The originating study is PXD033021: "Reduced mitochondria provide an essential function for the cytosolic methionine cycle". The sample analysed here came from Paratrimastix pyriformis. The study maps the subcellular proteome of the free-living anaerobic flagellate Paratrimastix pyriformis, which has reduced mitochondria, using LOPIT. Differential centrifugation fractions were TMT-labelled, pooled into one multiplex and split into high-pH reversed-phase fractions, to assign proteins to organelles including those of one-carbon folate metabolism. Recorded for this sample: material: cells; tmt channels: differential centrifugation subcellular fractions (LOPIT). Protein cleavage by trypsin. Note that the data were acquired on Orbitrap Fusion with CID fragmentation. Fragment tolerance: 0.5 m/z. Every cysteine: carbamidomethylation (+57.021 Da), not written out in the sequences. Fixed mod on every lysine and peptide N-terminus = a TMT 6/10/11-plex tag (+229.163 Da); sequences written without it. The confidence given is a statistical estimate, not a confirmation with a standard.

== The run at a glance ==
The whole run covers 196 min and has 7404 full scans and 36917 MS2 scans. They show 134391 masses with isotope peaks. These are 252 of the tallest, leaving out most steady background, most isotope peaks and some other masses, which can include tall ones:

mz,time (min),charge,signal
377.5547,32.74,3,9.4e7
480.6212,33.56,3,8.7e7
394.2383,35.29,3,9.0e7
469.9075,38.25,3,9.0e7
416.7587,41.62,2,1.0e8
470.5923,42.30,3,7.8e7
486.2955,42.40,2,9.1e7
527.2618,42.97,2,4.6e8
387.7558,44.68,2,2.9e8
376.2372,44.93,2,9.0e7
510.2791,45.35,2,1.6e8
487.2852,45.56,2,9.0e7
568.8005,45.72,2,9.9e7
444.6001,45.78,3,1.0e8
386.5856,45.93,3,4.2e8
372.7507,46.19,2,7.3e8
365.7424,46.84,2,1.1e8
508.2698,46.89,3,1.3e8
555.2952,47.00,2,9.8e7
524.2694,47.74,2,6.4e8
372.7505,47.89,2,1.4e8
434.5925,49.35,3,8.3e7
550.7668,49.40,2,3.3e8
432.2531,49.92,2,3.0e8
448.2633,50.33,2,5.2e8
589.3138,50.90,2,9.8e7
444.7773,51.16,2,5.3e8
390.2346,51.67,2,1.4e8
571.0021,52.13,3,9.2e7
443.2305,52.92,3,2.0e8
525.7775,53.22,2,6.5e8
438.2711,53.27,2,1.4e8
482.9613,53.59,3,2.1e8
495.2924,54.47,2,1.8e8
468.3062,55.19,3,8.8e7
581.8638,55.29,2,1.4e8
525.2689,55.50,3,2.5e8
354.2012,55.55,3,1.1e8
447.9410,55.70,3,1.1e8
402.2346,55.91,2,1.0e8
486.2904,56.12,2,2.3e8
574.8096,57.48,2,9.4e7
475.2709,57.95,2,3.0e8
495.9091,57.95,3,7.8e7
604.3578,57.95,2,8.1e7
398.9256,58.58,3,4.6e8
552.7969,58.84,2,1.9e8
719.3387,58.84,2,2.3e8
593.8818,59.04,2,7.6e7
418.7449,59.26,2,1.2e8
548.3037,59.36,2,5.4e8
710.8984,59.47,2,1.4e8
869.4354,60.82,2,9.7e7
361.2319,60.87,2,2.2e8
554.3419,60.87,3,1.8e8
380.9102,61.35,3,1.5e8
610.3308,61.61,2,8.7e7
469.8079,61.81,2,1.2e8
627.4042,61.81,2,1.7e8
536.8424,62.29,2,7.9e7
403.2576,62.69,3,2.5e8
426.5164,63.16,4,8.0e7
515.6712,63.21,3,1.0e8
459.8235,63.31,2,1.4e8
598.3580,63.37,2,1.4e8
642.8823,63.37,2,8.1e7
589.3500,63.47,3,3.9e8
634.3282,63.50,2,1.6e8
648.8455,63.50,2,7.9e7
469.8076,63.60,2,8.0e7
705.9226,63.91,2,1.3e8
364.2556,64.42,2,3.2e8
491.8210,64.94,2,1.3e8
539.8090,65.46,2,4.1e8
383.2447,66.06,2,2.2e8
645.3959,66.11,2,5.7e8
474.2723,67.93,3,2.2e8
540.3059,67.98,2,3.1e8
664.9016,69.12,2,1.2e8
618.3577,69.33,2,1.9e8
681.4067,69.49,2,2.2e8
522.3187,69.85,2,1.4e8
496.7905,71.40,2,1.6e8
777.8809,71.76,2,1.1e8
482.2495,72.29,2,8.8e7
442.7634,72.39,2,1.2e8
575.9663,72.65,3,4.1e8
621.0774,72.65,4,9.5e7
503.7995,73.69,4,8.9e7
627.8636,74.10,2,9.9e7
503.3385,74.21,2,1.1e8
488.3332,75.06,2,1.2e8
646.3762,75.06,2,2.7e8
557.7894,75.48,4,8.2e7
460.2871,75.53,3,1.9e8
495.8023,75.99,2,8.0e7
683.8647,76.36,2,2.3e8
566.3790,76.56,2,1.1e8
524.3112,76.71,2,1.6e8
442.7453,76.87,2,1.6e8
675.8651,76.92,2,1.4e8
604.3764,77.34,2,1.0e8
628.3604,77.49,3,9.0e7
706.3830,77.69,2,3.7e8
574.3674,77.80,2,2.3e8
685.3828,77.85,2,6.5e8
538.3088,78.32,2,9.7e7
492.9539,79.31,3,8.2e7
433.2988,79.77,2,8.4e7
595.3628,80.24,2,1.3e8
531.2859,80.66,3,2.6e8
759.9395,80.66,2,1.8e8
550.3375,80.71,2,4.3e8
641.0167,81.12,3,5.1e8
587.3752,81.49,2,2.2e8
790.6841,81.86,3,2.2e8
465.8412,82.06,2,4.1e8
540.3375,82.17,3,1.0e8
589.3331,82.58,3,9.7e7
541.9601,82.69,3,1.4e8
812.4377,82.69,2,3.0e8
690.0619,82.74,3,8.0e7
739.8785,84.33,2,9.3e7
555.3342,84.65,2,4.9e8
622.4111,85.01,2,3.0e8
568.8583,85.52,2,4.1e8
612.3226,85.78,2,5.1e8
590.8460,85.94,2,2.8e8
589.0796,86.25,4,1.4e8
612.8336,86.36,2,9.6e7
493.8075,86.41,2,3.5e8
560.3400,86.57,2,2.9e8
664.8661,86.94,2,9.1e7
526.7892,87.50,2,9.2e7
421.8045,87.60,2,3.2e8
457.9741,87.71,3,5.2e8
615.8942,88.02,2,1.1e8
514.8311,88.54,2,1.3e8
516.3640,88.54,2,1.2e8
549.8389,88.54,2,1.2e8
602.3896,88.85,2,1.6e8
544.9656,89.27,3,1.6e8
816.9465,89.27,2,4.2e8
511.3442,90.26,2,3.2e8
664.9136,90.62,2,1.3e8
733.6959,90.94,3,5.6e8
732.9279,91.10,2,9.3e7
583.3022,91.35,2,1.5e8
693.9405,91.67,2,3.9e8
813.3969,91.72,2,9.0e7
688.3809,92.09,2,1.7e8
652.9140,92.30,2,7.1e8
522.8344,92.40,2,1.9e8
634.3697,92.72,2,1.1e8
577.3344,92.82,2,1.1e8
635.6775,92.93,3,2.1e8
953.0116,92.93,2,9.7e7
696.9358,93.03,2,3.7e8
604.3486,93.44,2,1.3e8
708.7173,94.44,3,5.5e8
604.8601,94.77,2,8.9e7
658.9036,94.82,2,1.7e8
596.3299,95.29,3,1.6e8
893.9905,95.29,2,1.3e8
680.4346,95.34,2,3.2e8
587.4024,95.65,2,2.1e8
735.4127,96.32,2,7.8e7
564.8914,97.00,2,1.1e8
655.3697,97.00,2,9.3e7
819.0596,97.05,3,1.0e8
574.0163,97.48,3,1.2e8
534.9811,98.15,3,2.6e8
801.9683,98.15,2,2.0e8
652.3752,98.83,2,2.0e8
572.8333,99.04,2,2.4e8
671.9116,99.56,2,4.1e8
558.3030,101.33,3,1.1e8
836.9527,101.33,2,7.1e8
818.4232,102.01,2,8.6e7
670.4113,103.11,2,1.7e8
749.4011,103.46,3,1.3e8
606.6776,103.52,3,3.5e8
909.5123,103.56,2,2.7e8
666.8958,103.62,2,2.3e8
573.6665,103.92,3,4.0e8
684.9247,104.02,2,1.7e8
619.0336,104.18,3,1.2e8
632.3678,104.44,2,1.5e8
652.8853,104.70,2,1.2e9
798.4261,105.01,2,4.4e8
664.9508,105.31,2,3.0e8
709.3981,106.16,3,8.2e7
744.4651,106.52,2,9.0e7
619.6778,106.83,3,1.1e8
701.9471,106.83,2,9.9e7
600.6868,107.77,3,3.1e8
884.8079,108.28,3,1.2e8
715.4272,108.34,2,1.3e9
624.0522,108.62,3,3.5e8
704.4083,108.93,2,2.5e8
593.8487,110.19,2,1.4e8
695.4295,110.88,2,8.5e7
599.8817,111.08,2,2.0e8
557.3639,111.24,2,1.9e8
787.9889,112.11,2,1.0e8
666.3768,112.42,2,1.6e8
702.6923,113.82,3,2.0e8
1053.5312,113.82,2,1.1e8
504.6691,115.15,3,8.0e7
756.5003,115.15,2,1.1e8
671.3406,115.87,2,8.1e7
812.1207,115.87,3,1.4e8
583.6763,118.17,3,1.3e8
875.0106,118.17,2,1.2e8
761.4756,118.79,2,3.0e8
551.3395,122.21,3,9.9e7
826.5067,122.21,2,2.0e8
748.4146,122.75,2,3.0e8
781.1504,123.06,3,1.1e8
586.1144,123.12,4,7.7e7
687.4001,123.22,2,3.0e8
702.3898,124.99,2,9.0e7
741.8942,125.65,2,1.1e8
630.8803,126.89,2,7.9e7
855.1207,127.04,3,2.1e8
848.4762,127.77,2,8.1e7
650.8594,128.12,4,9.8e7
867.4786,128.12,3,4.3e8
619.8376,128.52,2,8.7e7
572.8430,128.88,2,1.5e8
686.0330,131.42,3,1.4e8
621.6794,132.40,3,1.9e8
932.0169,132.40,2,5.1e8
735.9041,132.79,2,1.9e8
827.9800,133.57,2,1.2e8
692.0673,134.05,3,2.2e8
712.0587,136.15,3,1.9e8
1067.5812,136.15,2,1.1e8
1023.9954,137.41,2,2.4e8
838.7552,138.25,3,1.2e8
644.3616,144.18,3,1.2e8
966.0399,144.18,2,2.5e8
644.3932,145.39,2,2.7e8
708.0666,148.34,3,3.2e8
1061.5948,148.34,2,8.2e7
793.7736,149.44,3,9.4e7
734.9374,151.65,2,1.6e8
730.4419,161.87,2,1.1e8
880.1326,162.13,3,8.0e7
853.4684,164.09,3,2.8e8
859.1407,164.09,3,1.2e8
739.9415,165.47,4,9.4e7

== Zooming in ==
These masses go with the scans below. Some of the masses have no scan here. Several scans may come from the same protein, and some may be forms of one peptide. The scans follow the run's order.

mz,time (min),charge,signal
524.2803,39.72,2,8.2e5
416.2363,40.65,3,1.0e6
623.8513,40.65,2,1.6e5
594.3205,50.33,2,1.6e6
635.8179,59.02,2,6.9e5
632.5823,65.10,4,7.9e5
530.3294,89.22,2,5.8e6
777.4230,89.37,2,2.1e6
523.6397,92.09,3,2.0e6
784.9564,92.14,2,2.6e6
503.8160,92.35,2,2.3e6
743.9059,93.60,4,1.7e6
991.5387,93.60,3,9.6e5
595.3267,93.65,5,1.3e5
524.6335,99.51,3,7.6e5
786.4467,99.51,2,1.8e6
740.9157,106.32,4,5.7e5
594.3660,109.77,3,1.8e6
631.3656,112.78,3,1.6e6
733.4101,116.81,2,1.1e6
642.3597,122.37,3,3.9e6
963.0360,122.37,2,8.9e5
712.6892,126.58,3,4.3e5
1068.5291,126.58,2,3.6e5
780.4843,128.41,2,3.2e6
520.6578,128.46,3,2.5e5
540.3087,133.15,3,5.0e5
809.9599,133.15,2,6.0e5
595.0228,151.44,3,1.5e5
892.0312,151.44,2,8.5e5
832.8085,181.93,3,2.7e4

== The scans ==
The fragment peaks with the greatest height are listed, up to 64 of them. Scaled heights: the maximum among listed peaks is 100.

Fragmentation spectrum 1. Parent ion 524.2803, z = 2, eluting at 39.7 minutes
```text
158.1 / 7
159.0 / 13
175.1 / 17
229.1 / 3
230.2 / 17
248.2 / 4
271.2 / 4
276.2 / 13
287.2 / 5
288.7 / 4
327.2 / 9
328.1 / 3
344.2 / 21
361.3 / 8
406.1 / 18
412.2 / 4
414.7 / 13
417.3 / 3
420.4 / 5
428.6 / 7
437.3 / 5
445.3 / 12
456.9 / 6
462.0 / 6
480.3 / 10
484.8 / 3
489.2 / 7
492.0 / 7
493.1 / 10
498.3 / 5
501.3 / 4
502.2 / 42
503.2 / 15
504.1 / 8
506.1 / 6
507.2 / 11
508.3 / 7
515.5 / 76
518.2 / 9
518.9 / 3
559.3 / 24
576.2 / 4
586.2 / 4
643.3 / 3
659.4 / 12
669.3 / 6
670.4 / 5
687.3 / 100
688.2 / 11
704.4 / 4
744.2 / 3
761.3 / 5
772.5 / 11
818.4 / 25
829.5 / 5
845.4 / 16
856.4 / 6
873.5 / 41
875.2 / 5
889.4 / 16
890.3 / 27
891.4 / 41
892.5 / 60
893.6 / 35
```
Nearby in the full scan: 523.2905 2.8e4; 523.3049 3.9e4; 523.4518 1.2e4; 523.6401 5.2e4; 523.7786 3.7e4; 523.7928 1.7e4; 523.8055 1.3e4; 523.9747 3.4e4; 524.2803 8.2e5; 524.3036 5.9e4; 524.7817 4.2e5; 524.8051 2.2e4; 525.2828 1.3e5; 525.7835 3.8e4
Fragment assignments: 158.1 is y1-NH3 | 159.0 is imm. W | 175.1 is y1 | 287.2 is b1 | 327.2 is b2-NH3 | 344.2 is b2 | 361.3 is y2 | 417.3 is a3 | 445.3 is b3 | 489.2 is y3 | 515.5 is precursor-H2O++ | 559.3 is b4 | 586.2 is y4-NH3 | 669.3 is b5-H2O | 687.3 is b5 | 688.2 is b5 isotope | 704.4 is y5 | 761.3 is y6 | 845.4 is a6 | 856.4 is b6-NH3 | 873.5 is b6
Best candidate: GGTNQWR
Confidence: 99%
From: Protein transport protein SEC23 (PAPYR_4049, A0ABQ8UL90)

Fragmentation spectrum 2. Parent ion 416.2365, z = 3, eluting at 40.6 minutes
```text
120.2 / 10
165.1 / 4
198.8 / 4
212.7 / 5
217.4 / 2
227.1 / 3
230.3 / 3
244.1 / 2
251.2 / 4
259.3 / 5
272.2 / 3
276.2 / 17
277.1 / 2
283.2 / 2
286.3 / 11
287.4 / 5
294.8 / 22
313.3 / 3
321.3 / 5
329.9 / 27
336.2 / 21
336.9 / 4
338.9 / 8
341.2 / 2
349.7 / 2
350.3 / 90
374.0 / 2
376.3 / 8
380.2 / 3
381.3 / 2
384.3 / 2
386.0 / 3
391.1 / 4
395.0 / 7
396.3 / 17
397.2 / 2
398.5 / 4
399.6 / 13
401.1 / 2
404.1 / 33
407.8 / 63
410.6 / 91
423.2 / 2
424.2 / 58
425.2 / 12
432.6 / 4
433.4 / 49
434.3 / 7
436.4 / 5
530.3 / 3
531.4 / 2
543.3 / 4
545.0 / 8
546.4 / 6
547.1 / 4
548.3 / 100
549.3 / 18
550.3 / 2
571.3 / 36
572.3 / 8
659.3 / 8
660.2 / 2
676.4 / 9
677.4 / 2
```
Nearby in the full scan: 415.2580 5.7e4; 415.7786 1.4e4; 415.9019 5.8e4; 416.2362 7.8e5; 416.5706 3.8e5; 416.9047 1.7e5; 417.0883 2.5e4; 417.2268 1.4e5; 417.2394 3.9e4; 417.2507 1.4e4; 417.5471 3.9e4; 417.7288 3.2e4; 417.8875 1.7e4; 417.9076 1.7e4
Fragment assignments: 120.2 is imm. F | 259.3 is a1 | 286.3 is b3++ | 338.9 is y4++ | 350.3 is b4++ | 376.3 is y1 | 396.3 is a2 | 407.8 is b5++ | 410.6 is precursor-H2O+++ | 424.2 is b2 | 425.2 is b2 isotope | 433.4 is y2 | 434.3 is y2 isotope | 436.4 is b6++ | 530.3 is y3-H2O | 543.3 is a3 | 548.3 is y3 | 549.3 is y3 isotope | 571.3 is b3 | 572.3 is b3 isotope | 659.3 is y4-NH3 | 660.2 is y4-NH3 isotope | 676.4 is y4 | 677.4 is y4 isotope
Best candidate: GHFQDGK
Confidence: 99%
From: Radial spoke head 1 (PAPYR_1318, A0ABQ8UUT9)

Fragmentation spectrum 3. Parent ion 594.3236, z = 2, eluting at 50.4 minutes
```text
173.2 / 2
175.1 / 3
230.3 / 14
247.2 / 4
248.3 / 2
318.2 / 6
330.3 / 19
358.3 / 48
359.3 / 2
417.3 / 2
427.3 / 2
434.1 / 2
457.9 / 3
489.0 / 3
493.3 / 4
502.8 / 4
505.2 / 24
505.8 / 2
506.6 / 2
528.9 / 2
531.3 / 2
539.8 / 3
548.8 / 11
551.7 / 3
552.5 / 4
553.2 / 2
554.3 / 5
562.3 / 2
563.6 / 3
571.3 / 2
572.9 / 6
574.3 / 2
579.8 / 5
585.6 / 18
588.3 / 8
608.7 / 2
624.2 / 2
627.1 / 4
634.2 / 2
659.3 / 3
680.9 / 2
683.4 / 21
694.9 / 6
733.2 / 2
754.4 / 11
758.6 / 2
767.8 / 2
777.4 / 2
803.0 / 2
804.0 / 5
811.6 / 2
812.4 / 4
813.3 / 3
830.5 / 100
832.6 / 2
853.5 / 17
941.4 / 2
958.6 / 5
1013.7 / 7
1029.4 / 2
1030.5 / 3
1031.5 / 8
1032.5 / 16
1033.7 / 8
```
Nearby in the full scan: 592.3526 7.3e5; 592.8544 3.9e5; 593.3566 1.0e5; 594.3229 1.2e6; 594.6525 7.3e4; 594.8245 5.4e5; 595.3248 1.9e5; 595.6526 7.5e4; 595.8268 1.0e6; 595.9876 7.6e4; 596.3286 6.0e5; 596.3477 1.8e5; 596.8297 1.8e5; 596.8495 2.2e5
Fragment assignments: 175.1 is y1 | 318.2 is y2-NH3 | 330.3 is a1 | 358.3 is b1 | 359.3 is b1 isotope | 434.1 is y3 | 505.2 is y4 | 554.3 is b3 | 585.6 is precursor-H2O++ | 683.4 is b4 | 754.4 is b5 | 812.4 is y7-H2O | 813.3 is y7-H2O isotope | 830.5 is y7 | 853.5 is b6 | 1013.7 is b7
Best candidate: QPVEAVCR
Confidence: 99%
From: Hect e3 ubiquitin (PAPYR_5611, A0ABQ8UHC6)

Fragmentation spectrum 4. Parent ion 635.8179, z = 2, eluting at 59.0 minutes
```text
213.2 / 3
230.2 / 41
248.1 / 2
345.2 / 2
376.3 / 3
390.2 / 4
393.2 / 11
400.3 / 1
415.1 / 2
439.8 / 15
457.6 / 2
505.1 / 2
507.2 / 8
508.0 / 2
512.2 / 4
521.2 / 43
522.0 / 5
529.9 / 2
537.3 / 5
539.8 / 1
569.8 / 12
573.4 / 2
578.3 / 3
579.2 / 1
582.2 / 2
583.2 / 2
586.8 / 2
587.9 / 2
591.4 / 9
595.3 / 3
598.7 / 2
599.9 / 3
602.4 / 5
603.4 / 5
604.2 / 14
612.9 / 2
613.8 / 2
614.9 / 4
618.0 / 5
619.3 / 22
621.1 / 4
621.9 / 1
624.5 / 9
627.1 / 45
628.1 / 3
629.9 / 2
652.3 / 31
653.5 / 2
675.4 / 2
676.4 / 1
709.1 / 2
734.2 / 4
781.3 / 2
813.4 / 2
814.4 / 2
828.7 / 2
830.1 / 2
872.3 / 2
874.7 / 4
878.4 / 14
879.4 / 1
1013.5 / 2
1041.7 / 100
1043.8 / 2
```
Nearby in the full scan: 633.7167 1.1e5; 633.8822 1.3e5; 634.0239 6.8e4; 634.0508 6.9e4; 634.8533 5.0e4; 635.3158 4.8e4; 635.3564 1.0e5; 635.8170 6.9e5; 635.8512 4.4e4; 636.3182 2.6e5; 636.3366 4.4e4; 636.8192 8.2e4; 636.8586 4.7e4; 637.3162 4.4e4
Fragment assignments: 213.2 is y2-NH3 | 230.2 is y2 | 393.2 is y3 | 439.8 is b6++ | 521.2 is b7++ | 537.3 is b3 | 569.8 is b8++ | 602.4 is y5-NH3 | 619.3 is y5 | 624.5 is a4 | 627.1 is precursor-H2O++ | 652.3 is b4 | 653.5 is b4 isotope | 734.2 is y6 | 878.4 is b6 | 879.4 is b6 isotope | 1013.5 is a7 | 1041.7 is b7
Best candidate: GIHDPEYPN
Confidence: 99%
From: Mitotic spindle-associated MMXD complex subunit MIP18 (PAPYR_5718, A0ABQ8UKP4)

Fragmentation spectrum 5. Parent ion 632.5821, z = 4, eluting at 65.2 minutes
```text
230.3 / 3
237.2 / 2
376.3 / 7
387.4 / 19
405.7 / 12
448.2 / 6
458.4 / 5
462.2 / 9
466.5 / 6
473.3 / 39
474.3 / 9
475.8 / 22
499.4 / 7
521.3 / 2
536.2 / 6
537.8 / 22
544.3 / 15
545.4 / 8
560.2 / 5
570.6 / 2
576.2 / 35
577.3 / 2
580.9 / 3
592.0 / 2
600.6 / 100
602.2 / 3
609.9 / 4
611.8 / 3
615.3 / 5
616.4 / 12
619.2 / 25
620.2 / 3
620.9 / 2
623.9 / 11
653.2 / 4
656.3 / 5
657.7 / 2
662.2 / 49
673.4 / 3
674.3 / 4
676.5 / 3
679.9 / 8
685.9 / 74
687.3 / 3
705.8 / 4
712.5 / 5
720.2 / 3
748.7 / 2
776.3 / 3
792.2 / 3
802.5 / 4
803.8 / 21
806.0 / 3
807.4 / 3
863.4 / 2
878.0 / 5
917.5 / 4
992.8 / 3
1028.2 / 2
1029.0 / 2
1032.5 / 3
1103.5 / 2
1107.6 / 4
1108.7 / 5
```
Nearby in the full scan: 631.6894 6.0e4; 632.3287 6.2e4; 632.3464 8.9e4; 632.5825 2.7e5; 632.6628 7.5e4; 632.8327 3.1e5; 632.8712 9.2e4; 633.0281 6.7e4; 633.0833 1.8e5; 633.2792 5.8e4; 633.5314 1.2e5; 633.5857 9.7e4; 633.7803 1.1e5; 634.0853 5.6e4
Fragment assignments: nothing assigned
Best candidate: no confident match

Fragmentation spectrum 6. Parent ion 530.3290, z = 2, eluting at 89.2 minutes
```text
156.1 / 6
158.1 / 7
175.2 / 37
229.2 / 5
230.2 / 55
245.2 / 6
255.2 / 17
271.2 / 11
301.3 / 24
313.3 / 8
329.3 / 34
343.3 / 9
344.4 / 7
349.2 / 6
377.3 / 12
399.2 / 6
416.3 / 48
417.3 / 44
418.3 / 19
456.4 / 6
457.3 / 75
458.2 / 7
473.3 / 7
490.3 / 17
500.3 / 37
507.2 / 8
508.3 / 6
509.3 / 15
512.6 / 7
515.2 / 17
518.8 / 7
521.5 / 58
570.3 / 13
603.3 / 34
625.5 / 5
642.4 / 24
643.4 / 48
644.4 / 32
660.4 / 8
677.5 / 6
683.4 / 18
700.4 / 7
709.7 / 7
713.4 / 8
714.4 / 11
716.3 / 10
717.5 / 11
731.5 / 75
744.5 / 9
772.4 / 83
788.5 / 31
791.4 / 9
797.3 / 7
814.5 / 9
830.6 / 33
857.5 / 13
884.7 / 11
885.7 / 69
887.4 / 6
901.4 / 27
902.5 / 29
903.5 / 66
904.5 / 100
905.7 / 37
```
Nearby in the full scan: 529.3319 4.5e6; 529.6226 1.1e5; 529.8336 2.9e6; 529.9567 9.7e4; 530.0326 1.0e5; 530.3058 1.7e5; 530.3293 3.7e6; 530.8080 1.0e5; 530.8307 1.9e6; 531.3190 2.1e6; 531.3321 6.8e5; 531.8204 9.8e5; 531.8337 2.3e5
Fragment assignments: 158.1 is y1-NH3 | 175.2 is y1 | 229.2 is y4++ | 255.2 is y2-NH3 | 349.2 is a1 | 377.3 is b1 | 457.3 is y4 | 458.2 is y4 isotope | 473.3 is b2-NH3 | 490.3 is b2 | 521.5 is precursor-H2O++ | 570.3 is y5 | 603.3 is b3 | 642.4 is b4-H2O | 660.4 is b4 | 683.4 is y6 | 788.5 is b5 | 885.7 is b6
Best candidate: FLIGQPR
Confidence: 80%
Other candidates: VQAPFLR, 10%
From: Hect e3 ubiquitin (PAPYR_5611, A0ABQ8UHC6), if the peptide is right

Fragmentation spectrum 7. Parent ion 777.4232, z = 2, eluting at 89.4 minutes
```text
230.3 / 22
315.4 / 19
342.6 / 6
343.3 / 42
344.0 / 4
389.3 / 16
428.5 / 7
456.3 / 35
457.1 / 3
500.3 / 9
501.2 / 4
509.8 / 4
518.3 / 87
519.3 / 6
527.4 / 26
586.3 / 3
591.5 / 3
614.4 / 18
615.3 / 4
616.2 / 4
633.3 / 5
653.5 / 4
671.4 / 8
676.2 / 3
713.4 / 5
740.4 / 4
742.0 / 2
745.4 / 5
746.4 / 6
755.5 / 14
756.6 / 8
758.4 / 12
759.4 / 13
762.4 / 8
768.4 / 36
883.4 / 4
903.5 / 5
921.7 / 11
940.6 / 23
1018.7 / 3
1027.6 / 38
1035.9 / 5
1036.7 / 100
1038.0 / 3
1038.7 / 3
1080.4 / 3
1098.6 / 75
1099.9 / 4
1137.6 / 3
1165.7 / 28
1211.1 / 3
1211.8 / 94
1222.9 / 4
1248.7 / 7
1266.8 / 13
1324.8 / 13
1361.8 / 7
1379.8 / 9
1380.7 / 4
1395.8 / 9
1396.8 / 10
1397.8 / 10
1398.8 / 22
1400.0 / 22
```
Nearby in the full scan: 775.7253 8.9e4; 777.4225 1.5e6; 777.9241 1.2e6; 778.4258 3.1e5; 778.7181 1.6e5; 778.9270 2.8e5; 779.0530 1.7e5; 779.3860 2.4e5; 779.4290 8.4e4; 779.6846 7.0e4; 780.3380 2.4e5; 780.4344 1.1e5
Fragment assignments: 315.4 is a1 | 343.3 is b1 | 389.3 is y3 | 428.5 is a2 | 456.3 is b2 | 500.3 is y4-H2O | 518.3 is y4 | 519.3 is y4 isotope | 527.4 is b3 | 614.4 is b4 | 615.3 is b4 isotope | 633.3 is y5 | 653.5 is b5-H2O | 671.4 is b5 | 758.4 is b6 | 768.4 is precursor-H2O++ | 883.4 is y7 | 903.5 is b7-H2O | 921.7 is b7 | 940.6 is y8 | 1018.7 is b8-H2O | 1027.6 is y9 | 1036.7 is b8 | 1098.6 is y10 | 1165.7 is b9 | 1211.8 is y11 | 1248.7 is b10-H2O | 1266.8 is b10 | 1361.8 is b11-H2O | 1379.8 is b11 | 1380.7 is b11 isotope
Best candidate: IIASGSYDETIR
Confidence: 99%
From: WDR5-like beta-propeller domain-containing protein (PAPYR_7783, A0ABQ8UG56)

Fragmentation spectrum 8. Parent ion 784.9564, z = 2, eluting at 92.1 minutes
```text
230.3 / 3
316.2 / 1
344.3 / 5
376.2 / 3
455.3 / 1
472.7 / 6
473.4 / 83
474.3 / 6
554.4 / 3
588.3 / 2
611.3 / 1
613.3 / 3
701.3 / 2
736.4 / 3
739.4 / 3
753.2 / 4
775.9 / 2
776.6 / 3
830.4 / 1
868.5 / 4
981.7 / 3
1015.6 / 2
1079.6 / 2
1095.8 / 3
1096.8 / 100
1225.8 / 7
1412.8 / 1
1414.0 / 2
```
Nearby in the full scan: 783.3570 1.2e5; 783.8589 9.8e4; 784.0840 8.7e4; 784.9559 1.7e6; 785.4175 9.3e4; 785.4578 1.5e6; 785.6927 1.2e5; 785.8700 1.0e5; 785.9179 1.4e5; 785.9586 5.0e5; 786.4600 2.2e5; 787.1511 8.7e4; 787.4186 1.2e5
Fragment assignments: 316.2 is a1 | 344.3 is b1 | 376.2 is y1 | 455.3 is y2-H2O | 473.4 is y2 | 474.3 is y2 isotope | 554.4 is b3 | 588.3 is y3 | 611.3 is b4 | 613.3 is y9++ | 739.4 is b5 | 775.9 is precursor-H2O++ | 868.5 is b6 | 981.7 is b7 | 1015.6 is y7 | 1079.6 is b8-NH3 | 1096.8 is b8 | 1225.8 is y9
Best candidate: NPLGQELDPK
Confidence: 99%
From: Mitotic spindle-associated MMXD complex subunit MIP18 (PAPYR_5718, A0ABQ8UKP4)

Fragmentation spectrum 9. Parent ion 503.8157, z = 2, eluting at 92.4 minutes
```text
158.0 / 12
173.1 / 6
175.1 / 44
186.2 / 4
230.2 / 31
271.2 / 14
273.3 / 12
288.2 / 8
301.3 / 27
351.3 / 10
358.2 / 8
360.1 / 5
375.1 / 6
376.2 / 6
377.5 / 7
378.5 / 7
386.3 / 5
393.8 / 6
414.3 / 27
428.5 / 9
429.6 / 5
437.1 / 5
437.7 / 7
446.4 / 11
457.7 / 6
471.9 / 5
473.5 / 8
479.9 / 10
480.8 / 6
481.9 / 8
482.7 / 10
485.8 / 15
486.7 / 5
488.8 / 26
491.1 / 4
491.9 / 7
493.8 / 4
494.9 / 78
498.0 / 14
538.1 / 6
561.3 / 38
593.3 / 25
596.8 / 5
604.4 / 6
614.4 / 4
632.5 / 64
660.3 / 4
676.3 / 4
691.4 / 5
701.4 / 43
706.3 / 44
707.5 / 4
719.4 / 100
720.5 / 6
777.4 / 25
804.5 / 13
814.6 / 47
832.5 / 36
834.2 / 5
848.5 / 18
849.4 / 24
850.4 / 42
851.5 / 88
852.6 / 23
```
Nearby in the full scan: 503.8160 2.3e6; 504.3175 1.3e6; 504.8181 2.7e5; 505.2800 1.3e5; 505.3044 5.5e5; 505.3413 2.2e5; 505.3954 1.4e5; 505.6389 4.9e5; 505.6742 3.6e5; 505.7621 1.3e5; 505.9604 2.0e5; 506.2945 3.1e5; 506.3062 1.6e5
Fragment assignments: 175.1 is y1 | 271.2 is y2-NH3 | 273.3 is a1 | 288.2 is y2 | 301.3 is b1 | 358.2 is y3-NH3 | 375.1 is y3 | 386.3 is a2 | 414.3 is b2 | 446.4 is y4 | 494.9 is precursor-H2O++ | 561.3 is b3 | 593.3 is y5 | 604.4 is a4 | 614.4 is b4-H2O | 632.5 is b4 | 691.4 is a5 | 701.4 is b5-H2O | 706.3 is y6 | 707.5 is y6 isotope | 719.4 is b5 | 720.5 is b5 isotope | 804.5 is a6 | 832.5 is b6
Best candidate: ALFASIR
Confidence: 99%
From: Hect e3 ubiquitin (PAPYR_5611, A0ABQ8UHC6)

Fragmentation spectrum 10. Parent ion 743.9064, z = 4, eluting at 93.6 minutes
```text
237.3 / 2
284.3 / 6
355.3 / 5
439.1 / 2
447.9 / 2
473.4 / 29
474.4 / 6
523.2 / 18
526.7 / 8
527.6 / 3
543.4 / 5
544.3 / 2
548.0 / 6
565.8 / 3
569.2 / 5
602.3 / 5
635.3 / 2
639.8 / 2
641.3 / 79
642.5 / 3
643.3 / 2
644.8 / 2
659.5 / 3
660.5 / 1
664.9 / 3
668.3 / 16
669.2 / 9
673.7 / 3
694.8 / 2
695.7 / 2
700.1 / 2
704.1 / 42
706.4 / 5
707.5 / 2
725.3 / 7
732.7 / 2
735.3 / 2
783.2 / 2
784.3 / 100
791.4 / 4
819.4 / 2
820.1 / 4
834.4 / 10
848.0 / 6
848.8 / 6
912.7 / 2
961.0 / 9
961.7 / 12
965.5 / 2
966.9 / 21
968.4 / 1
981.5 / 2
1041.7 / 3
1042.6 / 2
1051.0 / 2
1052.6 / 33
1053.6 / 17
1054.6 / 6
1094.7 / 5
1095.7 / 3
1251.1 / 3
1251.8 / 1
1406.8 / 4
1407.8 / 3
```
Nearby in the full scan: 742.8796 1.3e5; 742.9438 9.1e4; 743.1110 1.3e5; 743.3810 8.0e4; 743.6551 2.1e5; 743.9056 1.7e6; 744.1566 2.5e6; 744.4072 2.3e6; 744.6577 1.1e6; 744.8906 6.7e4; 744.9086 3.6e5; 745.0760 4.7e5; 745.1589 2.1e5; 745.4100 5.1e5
Fragment assignments: 473.4 is y2 | 474.4 is y2 isotope | 523.2 is y11+++ | 543.4 is b3 | 544.3 is b3 isotope | 565.8 is y13+++ | 602.3 is y3 | 641.3 is y15+++ | 664.9 is y16+++ | 668.3 is b10++ | 694.8 is b11-H2O++ | 700.1 is y9++ | 704.1 is b11++ | 706.4 is b4 | 707.5 is b4 isotope | 784.3 is y11++ | 819.4 is y12++ | 848.0 is y13++ | 961.0 is y15++ | 966.9 is b14++ | 981.5 is b6 | 1052.6 is b7 | 1053.6 is b7 isotope | 1406.8 is b11 | 1407.8 is b11 isotope
Best candidate: SLIYCDAPEGAPAKPAAEAEPK
Confidence: 99%
From: Mitotic spindle-associated MMXD complex subunit MIP18 (PAPYR_5718, A0ABQ8UKP4)

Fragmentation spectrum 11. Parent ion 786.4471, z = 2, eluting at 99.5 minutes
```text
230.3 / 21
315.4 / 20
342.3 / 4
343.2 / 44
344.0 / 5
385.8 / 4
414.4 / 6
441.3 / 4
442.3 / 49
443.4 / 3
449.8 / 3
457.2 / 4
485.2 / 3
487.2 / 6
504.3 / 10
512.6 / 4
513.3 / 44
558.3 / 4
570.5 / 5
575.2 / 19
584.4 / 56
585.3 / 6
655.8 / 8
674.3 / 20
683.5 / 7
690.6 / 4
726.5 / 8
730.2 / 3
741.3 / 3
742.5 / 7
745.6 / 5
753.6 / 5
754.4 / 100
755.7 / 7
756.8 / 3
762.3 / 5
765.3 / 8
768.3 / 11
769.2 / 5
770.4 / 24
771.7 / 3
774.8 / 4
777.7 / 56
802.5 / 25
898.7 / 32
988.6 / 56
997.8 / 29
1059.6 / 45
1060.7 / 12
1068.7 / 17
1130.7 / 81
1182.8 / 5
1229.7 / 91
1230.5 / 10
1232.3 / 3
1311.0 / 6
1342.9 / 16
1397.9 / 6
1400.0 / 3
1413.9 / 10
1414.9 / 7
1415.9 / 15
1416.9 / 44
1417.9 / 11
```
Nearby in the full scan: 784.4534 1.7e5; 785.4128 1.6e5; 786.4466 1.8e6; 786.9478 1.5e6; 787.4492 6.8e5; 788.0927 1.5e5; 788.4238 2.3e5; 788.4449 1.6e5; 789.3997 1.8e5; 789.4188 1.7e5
Fragment assignments: 315.4 is a1 | 343.2 is b1 | 414.4 is a2 | 442.3 is b2 | 443.4 is b2 isotope | 487.2 is y4-NH3 | 504.3 is y4 | 513.3 is b3 | 558.3 is y5-NH3 | 575.2 is y5 | 584.4 is b4 | 585.3 is b4 isotope | 674.3 is y6 | 742.5 is a5 | 770.4 is b5 | 777.7 is precursor-H2O++ | 802.5 is y7 | 898.7 is b6 | 988.6 is y8 | 997.8 is b7 | 1059.6 is y9 | 1060.7 is y9 isotope | 1068.7 is b8 | 1130.7 is y10 | 1182.8 is b9 | 1229.7 is y11 | 1311.0 is b10 | 1397.9 is b11
Best candidate: IVAAWQVANQSR
Confidence: 99%
From: Hect e3 ubiquitin (PAPYR_5611, A0ABQ8UHC6)

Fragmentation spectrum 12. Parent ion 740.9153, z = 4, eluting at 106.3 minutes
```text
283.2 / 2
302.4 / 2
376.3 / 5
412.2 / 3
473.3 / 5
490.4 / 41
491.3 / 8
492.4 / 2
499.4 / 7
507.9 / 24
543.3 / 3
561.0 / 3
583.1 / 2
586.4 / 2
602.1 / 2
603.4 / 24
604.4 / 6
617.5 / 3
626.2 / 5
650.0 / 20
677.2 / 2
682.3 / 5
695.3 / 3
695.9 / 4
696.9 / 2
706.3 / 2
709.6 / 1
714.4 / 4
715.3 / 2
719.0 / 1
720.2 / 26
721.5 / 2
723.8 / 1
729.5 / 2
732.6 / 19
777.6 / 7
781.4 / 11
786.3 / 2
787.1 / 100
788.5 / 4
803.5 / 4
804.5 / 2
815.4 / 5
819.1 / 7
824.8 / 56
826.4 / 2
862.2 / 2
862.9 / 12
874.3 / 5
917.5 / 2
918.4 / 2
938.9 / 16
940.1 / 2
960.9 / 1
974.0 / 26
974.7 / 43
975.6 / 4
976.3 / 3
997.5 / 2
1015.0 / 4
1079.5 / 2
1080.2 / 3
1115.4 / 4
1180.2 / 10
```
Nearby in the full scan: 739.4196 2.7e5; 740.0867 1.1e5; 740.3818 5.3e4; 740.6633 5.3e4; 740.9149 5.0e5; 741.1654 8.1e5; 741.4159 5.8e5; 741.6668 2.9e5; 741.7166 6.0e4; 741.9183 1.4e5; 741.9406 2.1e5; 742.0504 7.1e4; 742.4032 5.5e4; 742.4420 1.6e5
Fragment assignments: 376.3 is y1 | 490.4 is y2 | 491.3 is y2 isotope | 507.9 is y7++ | 543.3 is y8++ | 561.0 is b8++ | 603.4 is y3 | 604.4 is y3 isotope | 617.5 is b9++ | 650.0 is b15+++ | 720.2 is b17+++ | 732.6 is y4 | 803.5 is y5 | 804.5 is y5 isotope | 824.8 is b20+++ | 938.9 is b14++ | 974.0 is b15++ | 997.5 is y7-NH3 | 1115.4 is b18++
Best candidate: ENPTALQHLRPFLEAPNAEINK
Confidence: 99%
From: Protein transport protein SEC23 (PAPYR_4049, A0ABQ8UL90)

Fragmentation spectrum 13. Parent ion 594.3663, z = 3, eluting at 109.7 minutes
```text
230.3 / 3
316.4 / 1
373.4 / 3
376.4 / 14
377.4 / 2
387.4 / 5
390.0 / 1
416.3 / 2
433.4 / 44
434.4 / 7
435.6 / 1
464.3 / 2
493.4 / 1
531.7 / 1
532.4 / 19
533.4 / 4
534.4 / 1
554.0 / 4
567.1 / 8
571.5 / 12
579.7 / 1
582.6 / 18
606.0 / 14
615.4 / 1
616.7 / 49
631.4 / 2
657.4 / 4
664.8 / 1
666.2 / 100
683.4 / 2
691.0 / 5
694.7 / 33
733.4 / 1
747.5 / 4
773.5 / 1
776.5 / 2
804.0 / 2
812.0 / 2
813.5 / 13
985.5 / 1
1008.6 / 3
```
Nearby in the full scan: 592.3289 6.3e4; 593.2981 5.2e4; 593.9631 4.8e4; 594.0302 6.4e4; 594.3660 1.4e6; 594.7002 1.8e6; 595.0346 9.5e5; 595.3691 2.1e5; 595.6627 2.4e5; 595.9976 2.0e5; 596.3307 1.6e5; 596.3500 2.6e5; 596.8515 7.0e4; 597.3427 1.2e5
Fragment assignments: 387.4 is b2++ | 571.5 is y5 | 606.0 is b7++ | 691.0 is b9++ | 747.5 is b10++ | 1008.6 is y10
Best candidate: WKPGPADLGILR
Confidence: 90%
From: Hect e3 ubiquitin (PAPYR_5611, A0ABQ8UHC6)

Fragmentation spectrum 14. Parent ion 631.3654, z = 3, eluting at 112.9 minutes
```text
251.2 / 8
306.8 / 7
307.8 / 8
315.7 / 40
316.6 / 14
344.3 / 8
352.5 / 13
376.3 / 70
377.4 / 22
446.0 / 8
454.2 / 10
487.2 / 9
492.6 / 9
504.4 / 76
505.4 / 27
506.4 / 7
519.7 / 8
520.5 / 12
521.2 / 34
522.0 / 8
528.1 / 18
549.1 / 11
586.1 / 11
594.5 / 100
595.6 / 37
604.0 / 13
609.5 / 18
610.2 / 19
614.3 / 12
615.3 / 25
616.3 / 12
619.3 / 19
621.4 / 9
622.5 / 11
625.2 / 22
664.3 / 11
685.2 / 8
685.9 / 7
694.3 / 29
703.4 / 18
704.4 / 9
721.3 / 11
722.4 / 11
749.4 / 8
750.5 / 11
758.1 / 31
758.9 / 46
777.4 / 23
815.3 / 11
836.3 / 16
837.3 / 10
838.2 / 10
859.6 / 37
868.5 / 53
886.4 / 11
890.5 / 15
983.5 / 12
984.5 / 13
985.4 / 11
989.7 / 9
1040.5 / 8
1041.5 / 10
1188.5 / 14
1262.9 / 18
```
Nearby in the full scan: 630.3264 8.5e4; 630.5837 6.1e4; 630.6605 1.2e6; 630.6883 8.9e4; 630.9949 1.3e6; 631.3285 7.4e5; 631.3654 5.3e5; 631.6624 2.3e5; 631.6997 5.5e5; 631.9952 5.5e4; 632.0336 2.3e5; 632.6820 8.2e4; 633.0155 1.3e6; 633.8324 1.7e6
Fragment assignments: 251.2 is y4++ | 306.8 is y5-H2O++ | 315.7 is y5++ | 615.3 is y11++ | 664.3 is b4 | 722.4 is y13++ | 749.4 is a5 | 750.5 is y14++ | 777.4 is b5 | 859.6 is b14++ | 890.5 is b6 | 989.7 is b7 | 1262.9 is b10
Best candidate: YGLTLLVASDEGLRR
Confidence: 95%
From: Mitotic spindle checkpoint protein MAD2 (PAPYR_2663, A0ABQ8UNT7)

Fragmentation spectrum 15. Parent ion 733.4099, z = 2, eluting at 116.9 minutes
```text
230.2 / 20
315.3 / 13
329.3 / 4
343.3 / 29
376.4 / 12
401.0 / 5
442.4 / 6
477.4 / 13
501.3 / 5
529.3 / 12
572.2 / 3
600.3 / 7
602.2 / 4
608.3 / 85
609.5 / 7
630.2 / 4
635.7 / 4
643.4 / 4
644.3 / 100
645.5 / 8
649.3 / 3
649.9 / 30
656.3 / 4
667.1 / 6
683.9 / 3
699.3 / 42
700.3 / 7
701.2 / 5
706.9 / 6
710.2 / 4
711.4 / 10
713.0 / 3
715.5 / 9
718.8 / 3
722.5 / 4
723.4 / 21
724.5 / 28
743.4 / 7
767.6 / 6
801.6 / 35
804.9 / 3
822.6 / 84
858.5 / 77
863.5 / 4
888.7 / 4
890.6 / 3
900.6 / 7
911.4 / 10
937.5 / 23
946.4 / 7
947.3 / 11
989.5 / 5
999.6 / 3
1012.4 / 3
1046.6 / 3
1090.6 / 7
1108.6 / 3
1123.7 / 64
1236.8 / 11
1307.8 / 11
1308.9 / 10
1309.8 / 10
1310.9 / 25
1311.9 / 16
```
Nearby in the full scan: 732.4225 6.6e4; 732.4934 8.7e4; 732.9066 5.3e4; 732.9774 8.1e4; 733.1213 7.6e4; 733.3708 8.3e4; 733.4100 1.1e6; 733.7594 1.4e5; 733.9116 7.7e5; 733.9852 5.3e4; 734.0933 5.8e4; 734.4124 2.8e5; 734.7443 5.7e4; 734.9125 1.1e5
Fragment assignments: 315.3 is a1 | 343.3 is b1 | 376.4 is y1 | 477.4 is y2 | 501.3 is a2 | 529.3 is b2 | 608.3 is y3 | 609.5 is y3 isotope | 644.3 is b3 | 645.5 is b3 isotope | 715.5 is a4 | 723.4 is y4 | 724.5 is precursor-H2O++ | 743.4 is b4 | 822.6 is y5 | 858.5 is b5 | 937.5 is y6 | 989.5 is b6 | 1090.6 is b7 | 1123.7 is y7
Best candidate: IWDVDMTK
Confidence: 99%
From: WDR5-like beta-propeller domain-containing protein (PAPYR_7783, A0ABQ8UG56)

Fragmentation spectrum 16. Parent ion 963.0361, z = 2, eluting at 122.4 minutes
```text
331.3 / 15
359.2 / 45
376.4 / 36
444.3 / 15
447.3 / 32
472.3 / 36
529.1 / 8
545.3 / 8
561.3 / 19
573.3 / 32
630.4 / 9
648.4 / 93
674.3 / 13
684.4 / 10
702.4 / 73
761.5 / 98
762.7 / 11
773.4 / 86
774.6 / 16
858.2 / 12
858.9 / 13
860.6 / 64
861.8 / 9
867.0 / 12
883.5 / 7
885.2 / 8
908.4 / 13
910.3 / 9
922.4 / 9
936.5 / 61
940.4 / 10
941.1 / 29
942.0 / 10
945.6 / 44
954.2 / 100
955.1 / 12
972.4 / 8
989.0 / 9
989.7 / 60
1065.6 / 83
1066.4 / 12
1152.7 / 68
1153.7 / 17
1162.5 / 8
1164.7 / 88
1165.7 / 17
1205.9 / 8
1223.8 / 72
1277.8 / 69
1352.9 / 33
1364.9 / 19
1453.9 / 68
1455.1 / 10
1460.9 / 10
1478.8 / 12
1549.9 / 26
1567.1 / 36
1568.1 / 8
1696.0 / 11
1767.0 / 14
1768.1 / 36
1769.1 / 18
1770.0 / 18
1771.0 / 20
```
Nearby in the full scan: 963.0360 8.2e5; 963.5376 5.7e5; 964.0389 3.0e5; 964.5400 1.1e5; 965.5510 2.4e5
Fragment assignments: 331.3 is a1 | 359.2 is b1 | 376.4 is y1 | 444.3 is a2 | 447.3 is y2 | 472.3 is b2 | 545.3 is a3 | 561.3 is y3 | 573.3 is b3 | 630.4 is y4-H2O | 648.4 is y4 | 674.3 is a4 | 684.4 is b4-H2O | 702.4 is b4 | 761.5 is y5 | 773.4 is b5 | 774.6 is b5 isotope | 860.6 is y6 | 936.5 is b6 | 954.2 is precursor-H2O++ | 989.7 is y7 | 1065.6 is b7 | 1066.4 is b7 isotope | 1152.7 is y8 | 1153.7 is y8 isotope | 1164.7 is b8 | 1165.7 is b8 isotope | 1223.8 is y9 | 1277.8 is b9 | 1352.9 is y10 | 1364.9 is b10 | 1453.9 is y11 | 1455.1 is y11 isotope | 1460.9 is b11-H2O | 1478.8 is b11 | 1549.9 is b12 | 1567.1 is y12 | 1568.1 is y12 isotope
Best candidate: EITEAYEVLSNAK
Confidence: 99%
From: Heat shock protein 40 (PAPYR_1855, A0ABQ8USC3)

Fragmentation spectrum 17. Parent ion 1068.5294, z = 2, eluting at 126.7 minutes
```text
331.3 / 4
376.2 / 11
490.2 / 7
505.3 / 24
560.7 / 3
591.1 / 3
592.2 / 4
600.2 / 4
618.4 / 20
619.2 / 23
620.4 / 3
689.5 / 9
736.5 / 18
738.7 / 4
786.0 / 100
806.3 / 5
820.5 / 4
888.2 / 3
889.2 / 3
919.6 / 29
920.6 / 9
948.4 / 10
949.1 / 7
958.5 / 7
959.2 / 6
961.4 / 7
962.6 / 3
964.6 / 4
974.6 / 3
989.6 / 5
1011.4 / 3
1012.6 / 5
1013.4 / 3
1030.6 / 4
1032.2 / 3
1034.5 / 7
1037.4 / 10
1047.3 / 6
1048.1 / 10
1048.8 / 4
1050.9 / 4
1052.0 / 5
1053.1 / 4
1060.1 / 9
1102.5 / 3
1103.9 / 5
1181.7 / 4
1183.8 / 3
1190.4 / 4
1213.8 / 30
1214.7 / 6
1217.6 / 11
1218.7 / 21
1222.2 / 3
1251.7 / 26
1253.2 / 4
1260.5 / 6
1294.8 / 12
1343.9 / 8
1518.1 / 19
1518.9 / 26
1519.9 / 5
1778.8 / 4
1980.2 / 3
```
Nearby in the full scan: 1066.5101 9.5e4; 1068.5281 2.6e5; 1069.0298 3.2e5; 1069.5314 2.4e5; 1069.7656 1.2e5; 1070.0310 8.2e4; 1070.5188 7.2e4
Fragment assignments: 331.3 is a1 | 490.2 is b2 | 619.2 is b3 | 620.4 is b3 isotope | 806.3 is y7 | 919.6 is y8 | 920.6 is y8 isotope | 961.4 is a6 | 989.6 is b6 | 1034.5 is y9 | 1102.5 is b7 | 1217.6 is b8
Best candidate: EMEPCLLDINTISESR
Confidence: 98%
From: Protein transport protein SEC23 (PAPYR_4049, A0ABQ8UL90)

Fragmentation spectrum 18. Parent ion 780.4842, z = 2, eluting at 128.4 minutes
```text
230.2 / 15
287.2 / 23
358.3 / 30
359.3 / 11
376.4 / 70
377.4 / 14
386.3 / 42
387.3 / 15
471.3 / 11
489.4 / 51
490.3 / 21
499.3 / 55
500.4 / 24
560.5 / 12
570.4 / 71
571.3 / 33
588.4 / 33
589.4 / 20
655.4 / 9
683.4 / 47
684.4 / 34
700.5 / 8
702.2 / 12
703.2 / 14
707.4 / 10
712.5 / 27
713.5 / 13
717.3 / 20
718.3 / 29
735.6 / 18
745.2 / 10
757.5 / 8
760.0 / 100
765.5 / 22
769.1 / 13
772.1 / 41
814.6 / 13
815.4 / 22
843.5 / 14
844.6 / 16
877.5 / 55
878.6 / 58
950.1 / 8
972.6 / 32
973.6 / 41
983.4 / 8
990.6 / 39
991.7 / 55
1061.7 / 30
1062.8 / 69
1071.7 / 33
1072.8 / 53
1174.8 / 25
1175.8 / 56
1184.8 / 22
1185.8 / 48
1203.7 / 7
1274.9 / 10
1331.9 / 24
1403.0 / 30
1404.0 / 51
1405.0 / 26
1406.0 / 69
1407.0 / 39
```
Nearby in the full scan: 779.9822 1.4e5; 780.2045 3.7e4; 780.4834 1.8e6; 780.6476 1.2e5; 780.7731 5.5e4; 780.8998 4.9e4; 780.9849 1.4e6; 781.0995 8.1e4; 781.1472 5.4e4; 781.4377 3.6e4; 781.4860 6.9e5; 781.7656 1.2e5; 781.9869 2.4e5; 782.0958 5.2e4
Fragment assignments: 287.2 is b1 | 358.3 is a2 | 376.4 is y1 | 377.4 is y1 isotope | 386.3 is b2 | 387.3 is b2 isotope | 471.3 is a3 or y2-H2O | 489.4 is y2 | 490.3 is y2 isotope | 499.3 is b3 | 500.4 is b3 isotope | 570.4 is b4 | 571.3 is b4 isotope | 588.4 is y3 | 683.4 is b5 | 700.5 is y4-NH3 | 717.3 is y4 | 843.5 is b6 | 877.5 is y5 | 972.6 is b7 | 990.6 is y6 | 1061.7 is y7 | 1071.7 is b8 | 1174.8 is y8 | 1184.8 is b9
Best candidate: GVLALCEVLK
Confidence: 99%
From: Uncharacterized protein (PAPYR_5058, A0ABQ8UKQ4)

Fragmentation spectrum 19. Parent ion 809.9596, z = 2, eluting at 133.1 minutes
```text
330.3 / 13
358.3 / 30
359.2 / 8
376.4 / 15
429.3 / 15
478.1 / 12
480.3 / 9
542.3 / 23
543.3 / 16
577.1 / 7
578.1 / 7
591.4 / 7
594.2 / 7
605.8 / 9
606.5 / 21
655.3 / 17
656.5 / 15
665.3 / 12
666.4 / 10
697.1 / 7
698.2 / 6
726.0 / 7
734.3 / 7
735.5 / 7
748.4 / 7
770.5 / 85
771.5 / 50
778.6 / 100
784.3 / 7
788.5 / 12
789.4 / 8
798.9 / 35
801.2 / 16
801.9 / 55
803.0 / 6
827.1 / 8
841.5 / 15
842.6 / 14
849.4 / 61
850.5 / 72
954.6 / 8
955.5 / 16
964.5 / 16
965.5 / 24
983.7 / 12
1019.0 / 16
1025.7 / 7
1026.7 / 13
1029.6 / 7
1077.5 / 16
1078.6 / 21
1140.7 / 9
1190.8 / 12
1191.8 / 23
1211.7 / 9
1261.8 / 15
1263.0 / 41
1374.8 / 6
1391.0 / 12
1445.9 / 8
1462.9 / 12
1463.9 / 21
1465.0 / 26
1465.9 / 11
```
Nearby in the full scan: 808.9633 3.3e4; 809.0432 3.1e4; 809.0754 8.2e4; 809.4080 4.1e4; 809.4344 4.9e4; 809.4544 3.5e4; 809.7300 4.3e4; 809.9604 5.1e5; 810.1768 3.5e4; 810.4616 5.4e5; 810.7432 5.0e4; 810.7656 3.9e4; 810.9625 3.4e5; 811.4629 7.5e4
Fragment assignments: 330.3 is a1 | 358.3 is b1 | 359.2 is b1 isotope | 429.3 is b2 | 480.3 is y4 | 542.3 is b3 | 594.2 is y5 | 655.3 is b4 | 665.3 is y6 | 770.5 is b5 | 771.5 is b5 isotope | 778.6 is y7 | 801.2 is precursor-H2O++ | 801.9 is precursor-NH3++ | 841.5 is b6 | 849.4 is y8 | 954.6 is b7 | 964.5 is y9 | 1025.7 is b8 | 1077.5 is y10 | 1190.8 is y11
Best candidate: QALLDALANAYAR
Confidence: 99%
From: Hect e3 ubiquitin (PAPYR_5611, A0ABQ8UHC6)

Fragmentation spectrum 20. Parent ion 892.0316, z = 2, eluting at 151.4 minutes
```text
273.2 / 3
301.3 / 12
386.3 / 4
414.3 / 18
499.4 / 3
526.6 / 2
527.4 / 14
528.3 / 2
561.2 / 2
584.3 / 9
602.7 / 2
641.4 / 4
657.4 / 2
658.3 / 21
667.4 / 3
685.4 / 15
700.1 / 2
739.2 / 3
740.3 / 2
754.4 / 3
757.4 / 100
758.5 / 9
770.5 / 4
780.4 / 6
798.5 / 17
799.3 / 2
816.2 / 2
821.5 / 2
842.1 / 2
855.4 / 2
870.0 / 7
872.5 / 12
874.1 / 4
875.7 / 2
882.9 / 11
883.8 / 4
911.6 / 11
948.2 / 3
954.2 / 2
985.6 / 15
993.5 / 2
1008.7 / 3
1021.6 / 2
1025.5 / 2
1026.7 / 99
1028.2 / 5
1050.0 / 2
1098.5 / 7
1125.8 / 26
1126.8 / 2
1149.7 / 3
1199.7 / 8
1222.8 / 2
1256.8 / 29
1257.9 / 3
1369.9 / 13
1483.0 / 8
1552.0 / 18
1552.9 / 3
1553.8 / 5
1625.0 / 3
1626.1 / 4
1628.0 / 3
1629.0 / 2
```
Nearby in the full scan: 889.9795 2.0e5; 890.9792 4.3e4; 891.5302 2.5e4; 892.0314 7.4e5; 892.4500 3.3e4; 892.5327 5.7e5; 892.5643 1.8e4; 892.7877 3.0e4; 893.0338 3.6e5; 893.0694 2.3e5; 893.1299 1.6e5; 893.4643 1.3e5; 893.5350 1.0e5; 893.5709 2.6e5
Fragment assignments: 273.2 is a1 | 301.3 is b1 | 386.3 is a2 | 414.3 is b2 | 499.4 is a3 | 527.4 is b3 | 528.3 is b3 isotope | 584.3 is b4 | 641.4 is y6-NH3 | 658.3 is y6 | 667.4 is b5-H2O | 685.4 is b5 | 757.4 is y7 | 758.5 is y7 isotope | 770.5 is a6 | 780.4 is b6-H2O | 798.5 is b6 | 799.3 is b6 isotope | 872.5 is y8 | 882.9 is precursor-H2O++ | 911.6 is b7 | 985.6 is y9 | 1008.7 is b8-H2O | 1026.7 is b8 | 1098.5 is y10 | 1125.8 is b9 | 1126.8 is b9 isotope | 1199.7 is y11 | 1222.8 is b10 | 1256.8 is y12 | 1257.9 is y12 isotope | 1369.9 is y13 | 1483.0 is y14 | 1552.0 is b13 | 1552.9 is b13 isotope
Best candidate: ALLGTIIDVPTLDGR
Confidence: 99%
From: Heat shock protein 40 (PAPYR_1855, A0ABQ8USC3)

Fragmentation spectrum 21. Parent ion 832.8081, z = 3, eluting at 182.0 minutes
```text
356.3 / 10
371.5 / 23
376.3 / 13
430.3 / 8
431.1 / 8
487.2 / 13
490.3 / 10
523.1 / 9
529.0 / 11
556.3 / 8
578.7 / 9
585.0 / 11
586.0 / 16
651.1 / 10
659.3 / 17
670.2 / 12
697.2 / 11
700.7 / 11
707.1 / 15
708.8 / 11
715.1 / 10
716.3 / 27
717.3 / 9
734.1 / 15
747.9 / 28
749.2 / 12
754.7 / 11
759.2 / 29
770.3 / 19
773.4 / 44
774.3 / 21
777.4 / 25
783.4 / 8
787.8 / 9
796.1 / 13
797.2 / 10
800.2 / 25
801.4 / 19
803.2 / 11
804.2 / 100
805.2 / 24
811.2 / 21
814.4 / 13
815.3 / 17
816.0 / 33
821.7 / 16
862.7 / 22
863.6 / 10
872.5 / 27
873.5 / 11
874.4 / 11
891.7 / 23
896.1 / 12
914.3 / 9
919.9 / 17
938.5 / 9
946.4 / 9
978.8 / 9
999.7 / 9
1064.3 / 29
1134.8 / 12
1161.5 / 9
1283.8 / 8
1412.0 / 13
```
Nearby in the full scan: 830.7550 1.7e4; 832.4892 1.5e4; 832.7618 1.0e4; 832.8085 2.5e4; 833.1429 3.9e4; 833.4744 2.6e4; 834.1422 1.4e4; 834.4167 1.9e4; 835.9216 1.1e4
Fragment assignments: 659.3 is y5 | 716.3 is y6 | 717.3 is y6 isotope | 773.4 is y7 or b5 | 804.2 is b14-H2O++ | 862.7 is y17++ or b15++ | 872.5 is y8 | 873.5 is y8 isotope | 919.9 is b17++ | 999.7 is b7
Best candidate: VVSEELLGLLGATLVGGCQPVR
Confidence: 90%
From: Hect e3 ubiquitin (PAPYR_5611, A0ABQ8UHC6)

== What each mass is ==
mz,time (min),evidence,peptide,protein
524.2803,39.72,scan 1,GGTNQWR,Protein transport protein SEC23 (A0ABQ8UL90)
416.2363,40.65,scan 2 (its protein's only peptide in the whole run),GHFQDGK,Radial spoke head 1 (A0ABQ8UUT9) (rests on one peptide)
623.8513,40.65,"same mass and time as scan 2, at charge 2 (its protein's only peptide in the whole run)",GHFQDGK,Radial spoke head 1 (A0ABQ8UUT9) (rests on one peptide)
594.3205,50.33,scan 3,QPVEAVCR,Hect e3 ubiquitin (A0ABQ8UHC6)
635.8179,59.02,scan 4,GIHDPEYPN,Mitotic spindle-associated MMXD complex subunit MIP18 (A0ABQ8UKP4)
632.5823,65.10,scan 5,unlabelled,-
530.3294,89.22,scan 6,FLIGQPR (uncertain),"Hect e3 ubiquitin (A0ABQ8UHC6), if the peptide is right"
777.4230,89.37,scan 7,IIASGSYDETIR,WDR5-like beta-propeller domain-containing protein (A0ABQ8UG56)
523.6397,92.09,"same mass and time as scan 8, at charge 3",NPLGQELDPK,Mitotic spindle-associated MMXD complex subunit MIP18 (A0ABQ8UKP4)
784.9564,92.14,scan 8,NPLGQELDPK,Mitotic spindle-associated MMXD complex subunit MIP18 (A0ABQ8UKP4)
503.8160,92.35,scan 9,ALFASIR,Hect e3 ubiquitin (A0ABQ8UHC6)
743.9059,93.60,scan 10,SLIYCDAPEGAPAKPAAEAEPK,Mitotic spindle-associated MMXD complex subunit MIP18 (A0ABQ8UKP4)
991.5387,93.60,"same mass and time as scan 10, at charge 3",SLIYCDAPEGAPAKPAAEAEPK,Mitotic spindle-associated MMXD complex subunit MIP18 (A0ABQ8UKP4)
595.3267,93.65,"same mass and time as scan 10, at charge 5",SLIYCDAPEGAPAKPAAEAEPK,Mitotic spindle-associated MMXD complex subunit MIP18 (A0ABQ8UKP4)
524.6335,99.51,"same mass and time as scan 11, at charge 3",IVAAWQVANQSR,Hect e3 ubiquitin (A0ABQ8UHC6)
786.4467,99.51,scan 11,IVAAWQVANQSR,Hect e3 ubiquitin (A0ABQ8UHC6)
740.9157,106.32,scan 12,ENPTALQHLRPFLEAPNAEINK,Protein transport protein SEC23 (A0ABQ8UL90)
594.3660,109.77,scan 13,WKPGPADLGILR,Hect e3 ubiquitin (A0ABQ8UHC6)
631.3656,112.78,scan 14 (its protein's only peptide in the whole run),YGLTLLVASDEGLRR,Mitotic spindle checkpoint protein MAD2 (A0ABQ8UNT7) (rests on one peptide)
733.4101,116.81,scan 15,IWDVDMTK,WDR5-like beta-propeller domain-containing protein (A0ABQ8UG56)
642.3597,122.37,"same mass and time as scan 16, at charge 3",EITEAYEVLSNAK,Heat shock protein 40 (A0ABQ8USC3)
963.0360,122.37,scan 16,EITEAYEVLSNAK,Heat shock protein 40 (A0ABQ8USC3)
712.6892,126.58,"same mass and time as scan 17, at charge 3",EMEPCLLDINTISESR,Protein transport protein SEC23 (A0ABQ8UL90)
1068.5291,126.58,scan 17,EMEPCLLDINTISESR,Protein transport protein SEC23 (A0ABQ8UL90)
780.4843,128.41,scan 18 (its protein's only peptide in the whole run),GVLALCEVLK,Uncharacterized protein (A0ABQ8UKQ4) (rests on one peptide)
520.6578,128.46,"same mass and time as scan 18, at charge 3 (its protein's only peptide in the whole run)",GVLALCEVLK,Uncharacterized protein (A0ABQ8UKQ4) (rests on one peptide)
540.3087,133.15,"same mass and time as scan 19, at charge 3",QALLDALANAYAR,Hect e3 ubiquitin (A0ABQ8UHC6)
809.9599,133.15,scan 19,QALLDALANAYAR,Hect e3 ubiquitin (A0ABQ8UHC6)
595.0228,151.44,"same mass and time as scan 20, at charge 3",ALLGTIIDVPTLDGR,Heat shock protein 40 (A0ABQ8USC3)
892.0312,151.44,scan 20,ALLGTIIDVPTLDGR,Heat shock protein 40 (A0ABQ8USC3)
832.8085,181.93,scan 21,VVSEELLGLLGATLVGGCQPVR,Hect e3 ubiquitin (A0ABQ8UHC6)

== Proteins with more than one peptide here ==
- Scans 1, 12 and 17: 3 peptides of Protein transport protein SEC23 (PAPYR_4049, A0ABQ8UL90). These scans cover residues 416-422, 605-620 and 647-668 of its 732 residues.
- Scans 3, 9, 11, 13, 19 and 21: 6 peptides of Hect e3 ubiquitin (PAPYR_5611, A0ABQ8UHC6). These scans cover residues 114-126, 706-717, 1158-1169, 1519-1540, 2389-2396 and 2456-2462 of its 3787 residues. Scan 6 may belong here too.
- Scans 4, 8 and 10: 3 peptides of Mitotic spindle-associated MMXD complex subunit MIP18 (PAPYR_5718, A0ABQ8UKP4). These scans cover residues 17-26, 34-42 and 140-161 of its 167 residues.
- Scans 7 and 15: 2 peptides of WDR5-like beta-propeller domain-containing protein (PAPYR_7783, A0ABQ8UG56). These scans cover residues 80-87 and 110-121 of its 612 residues.
- Scans 16 and 20: 2 peptides of Heat shock protein 40 (PAPYR_1855, A0ABQ8USC3). These scans cover residues 47-59 and 237-251 of its 355 residues.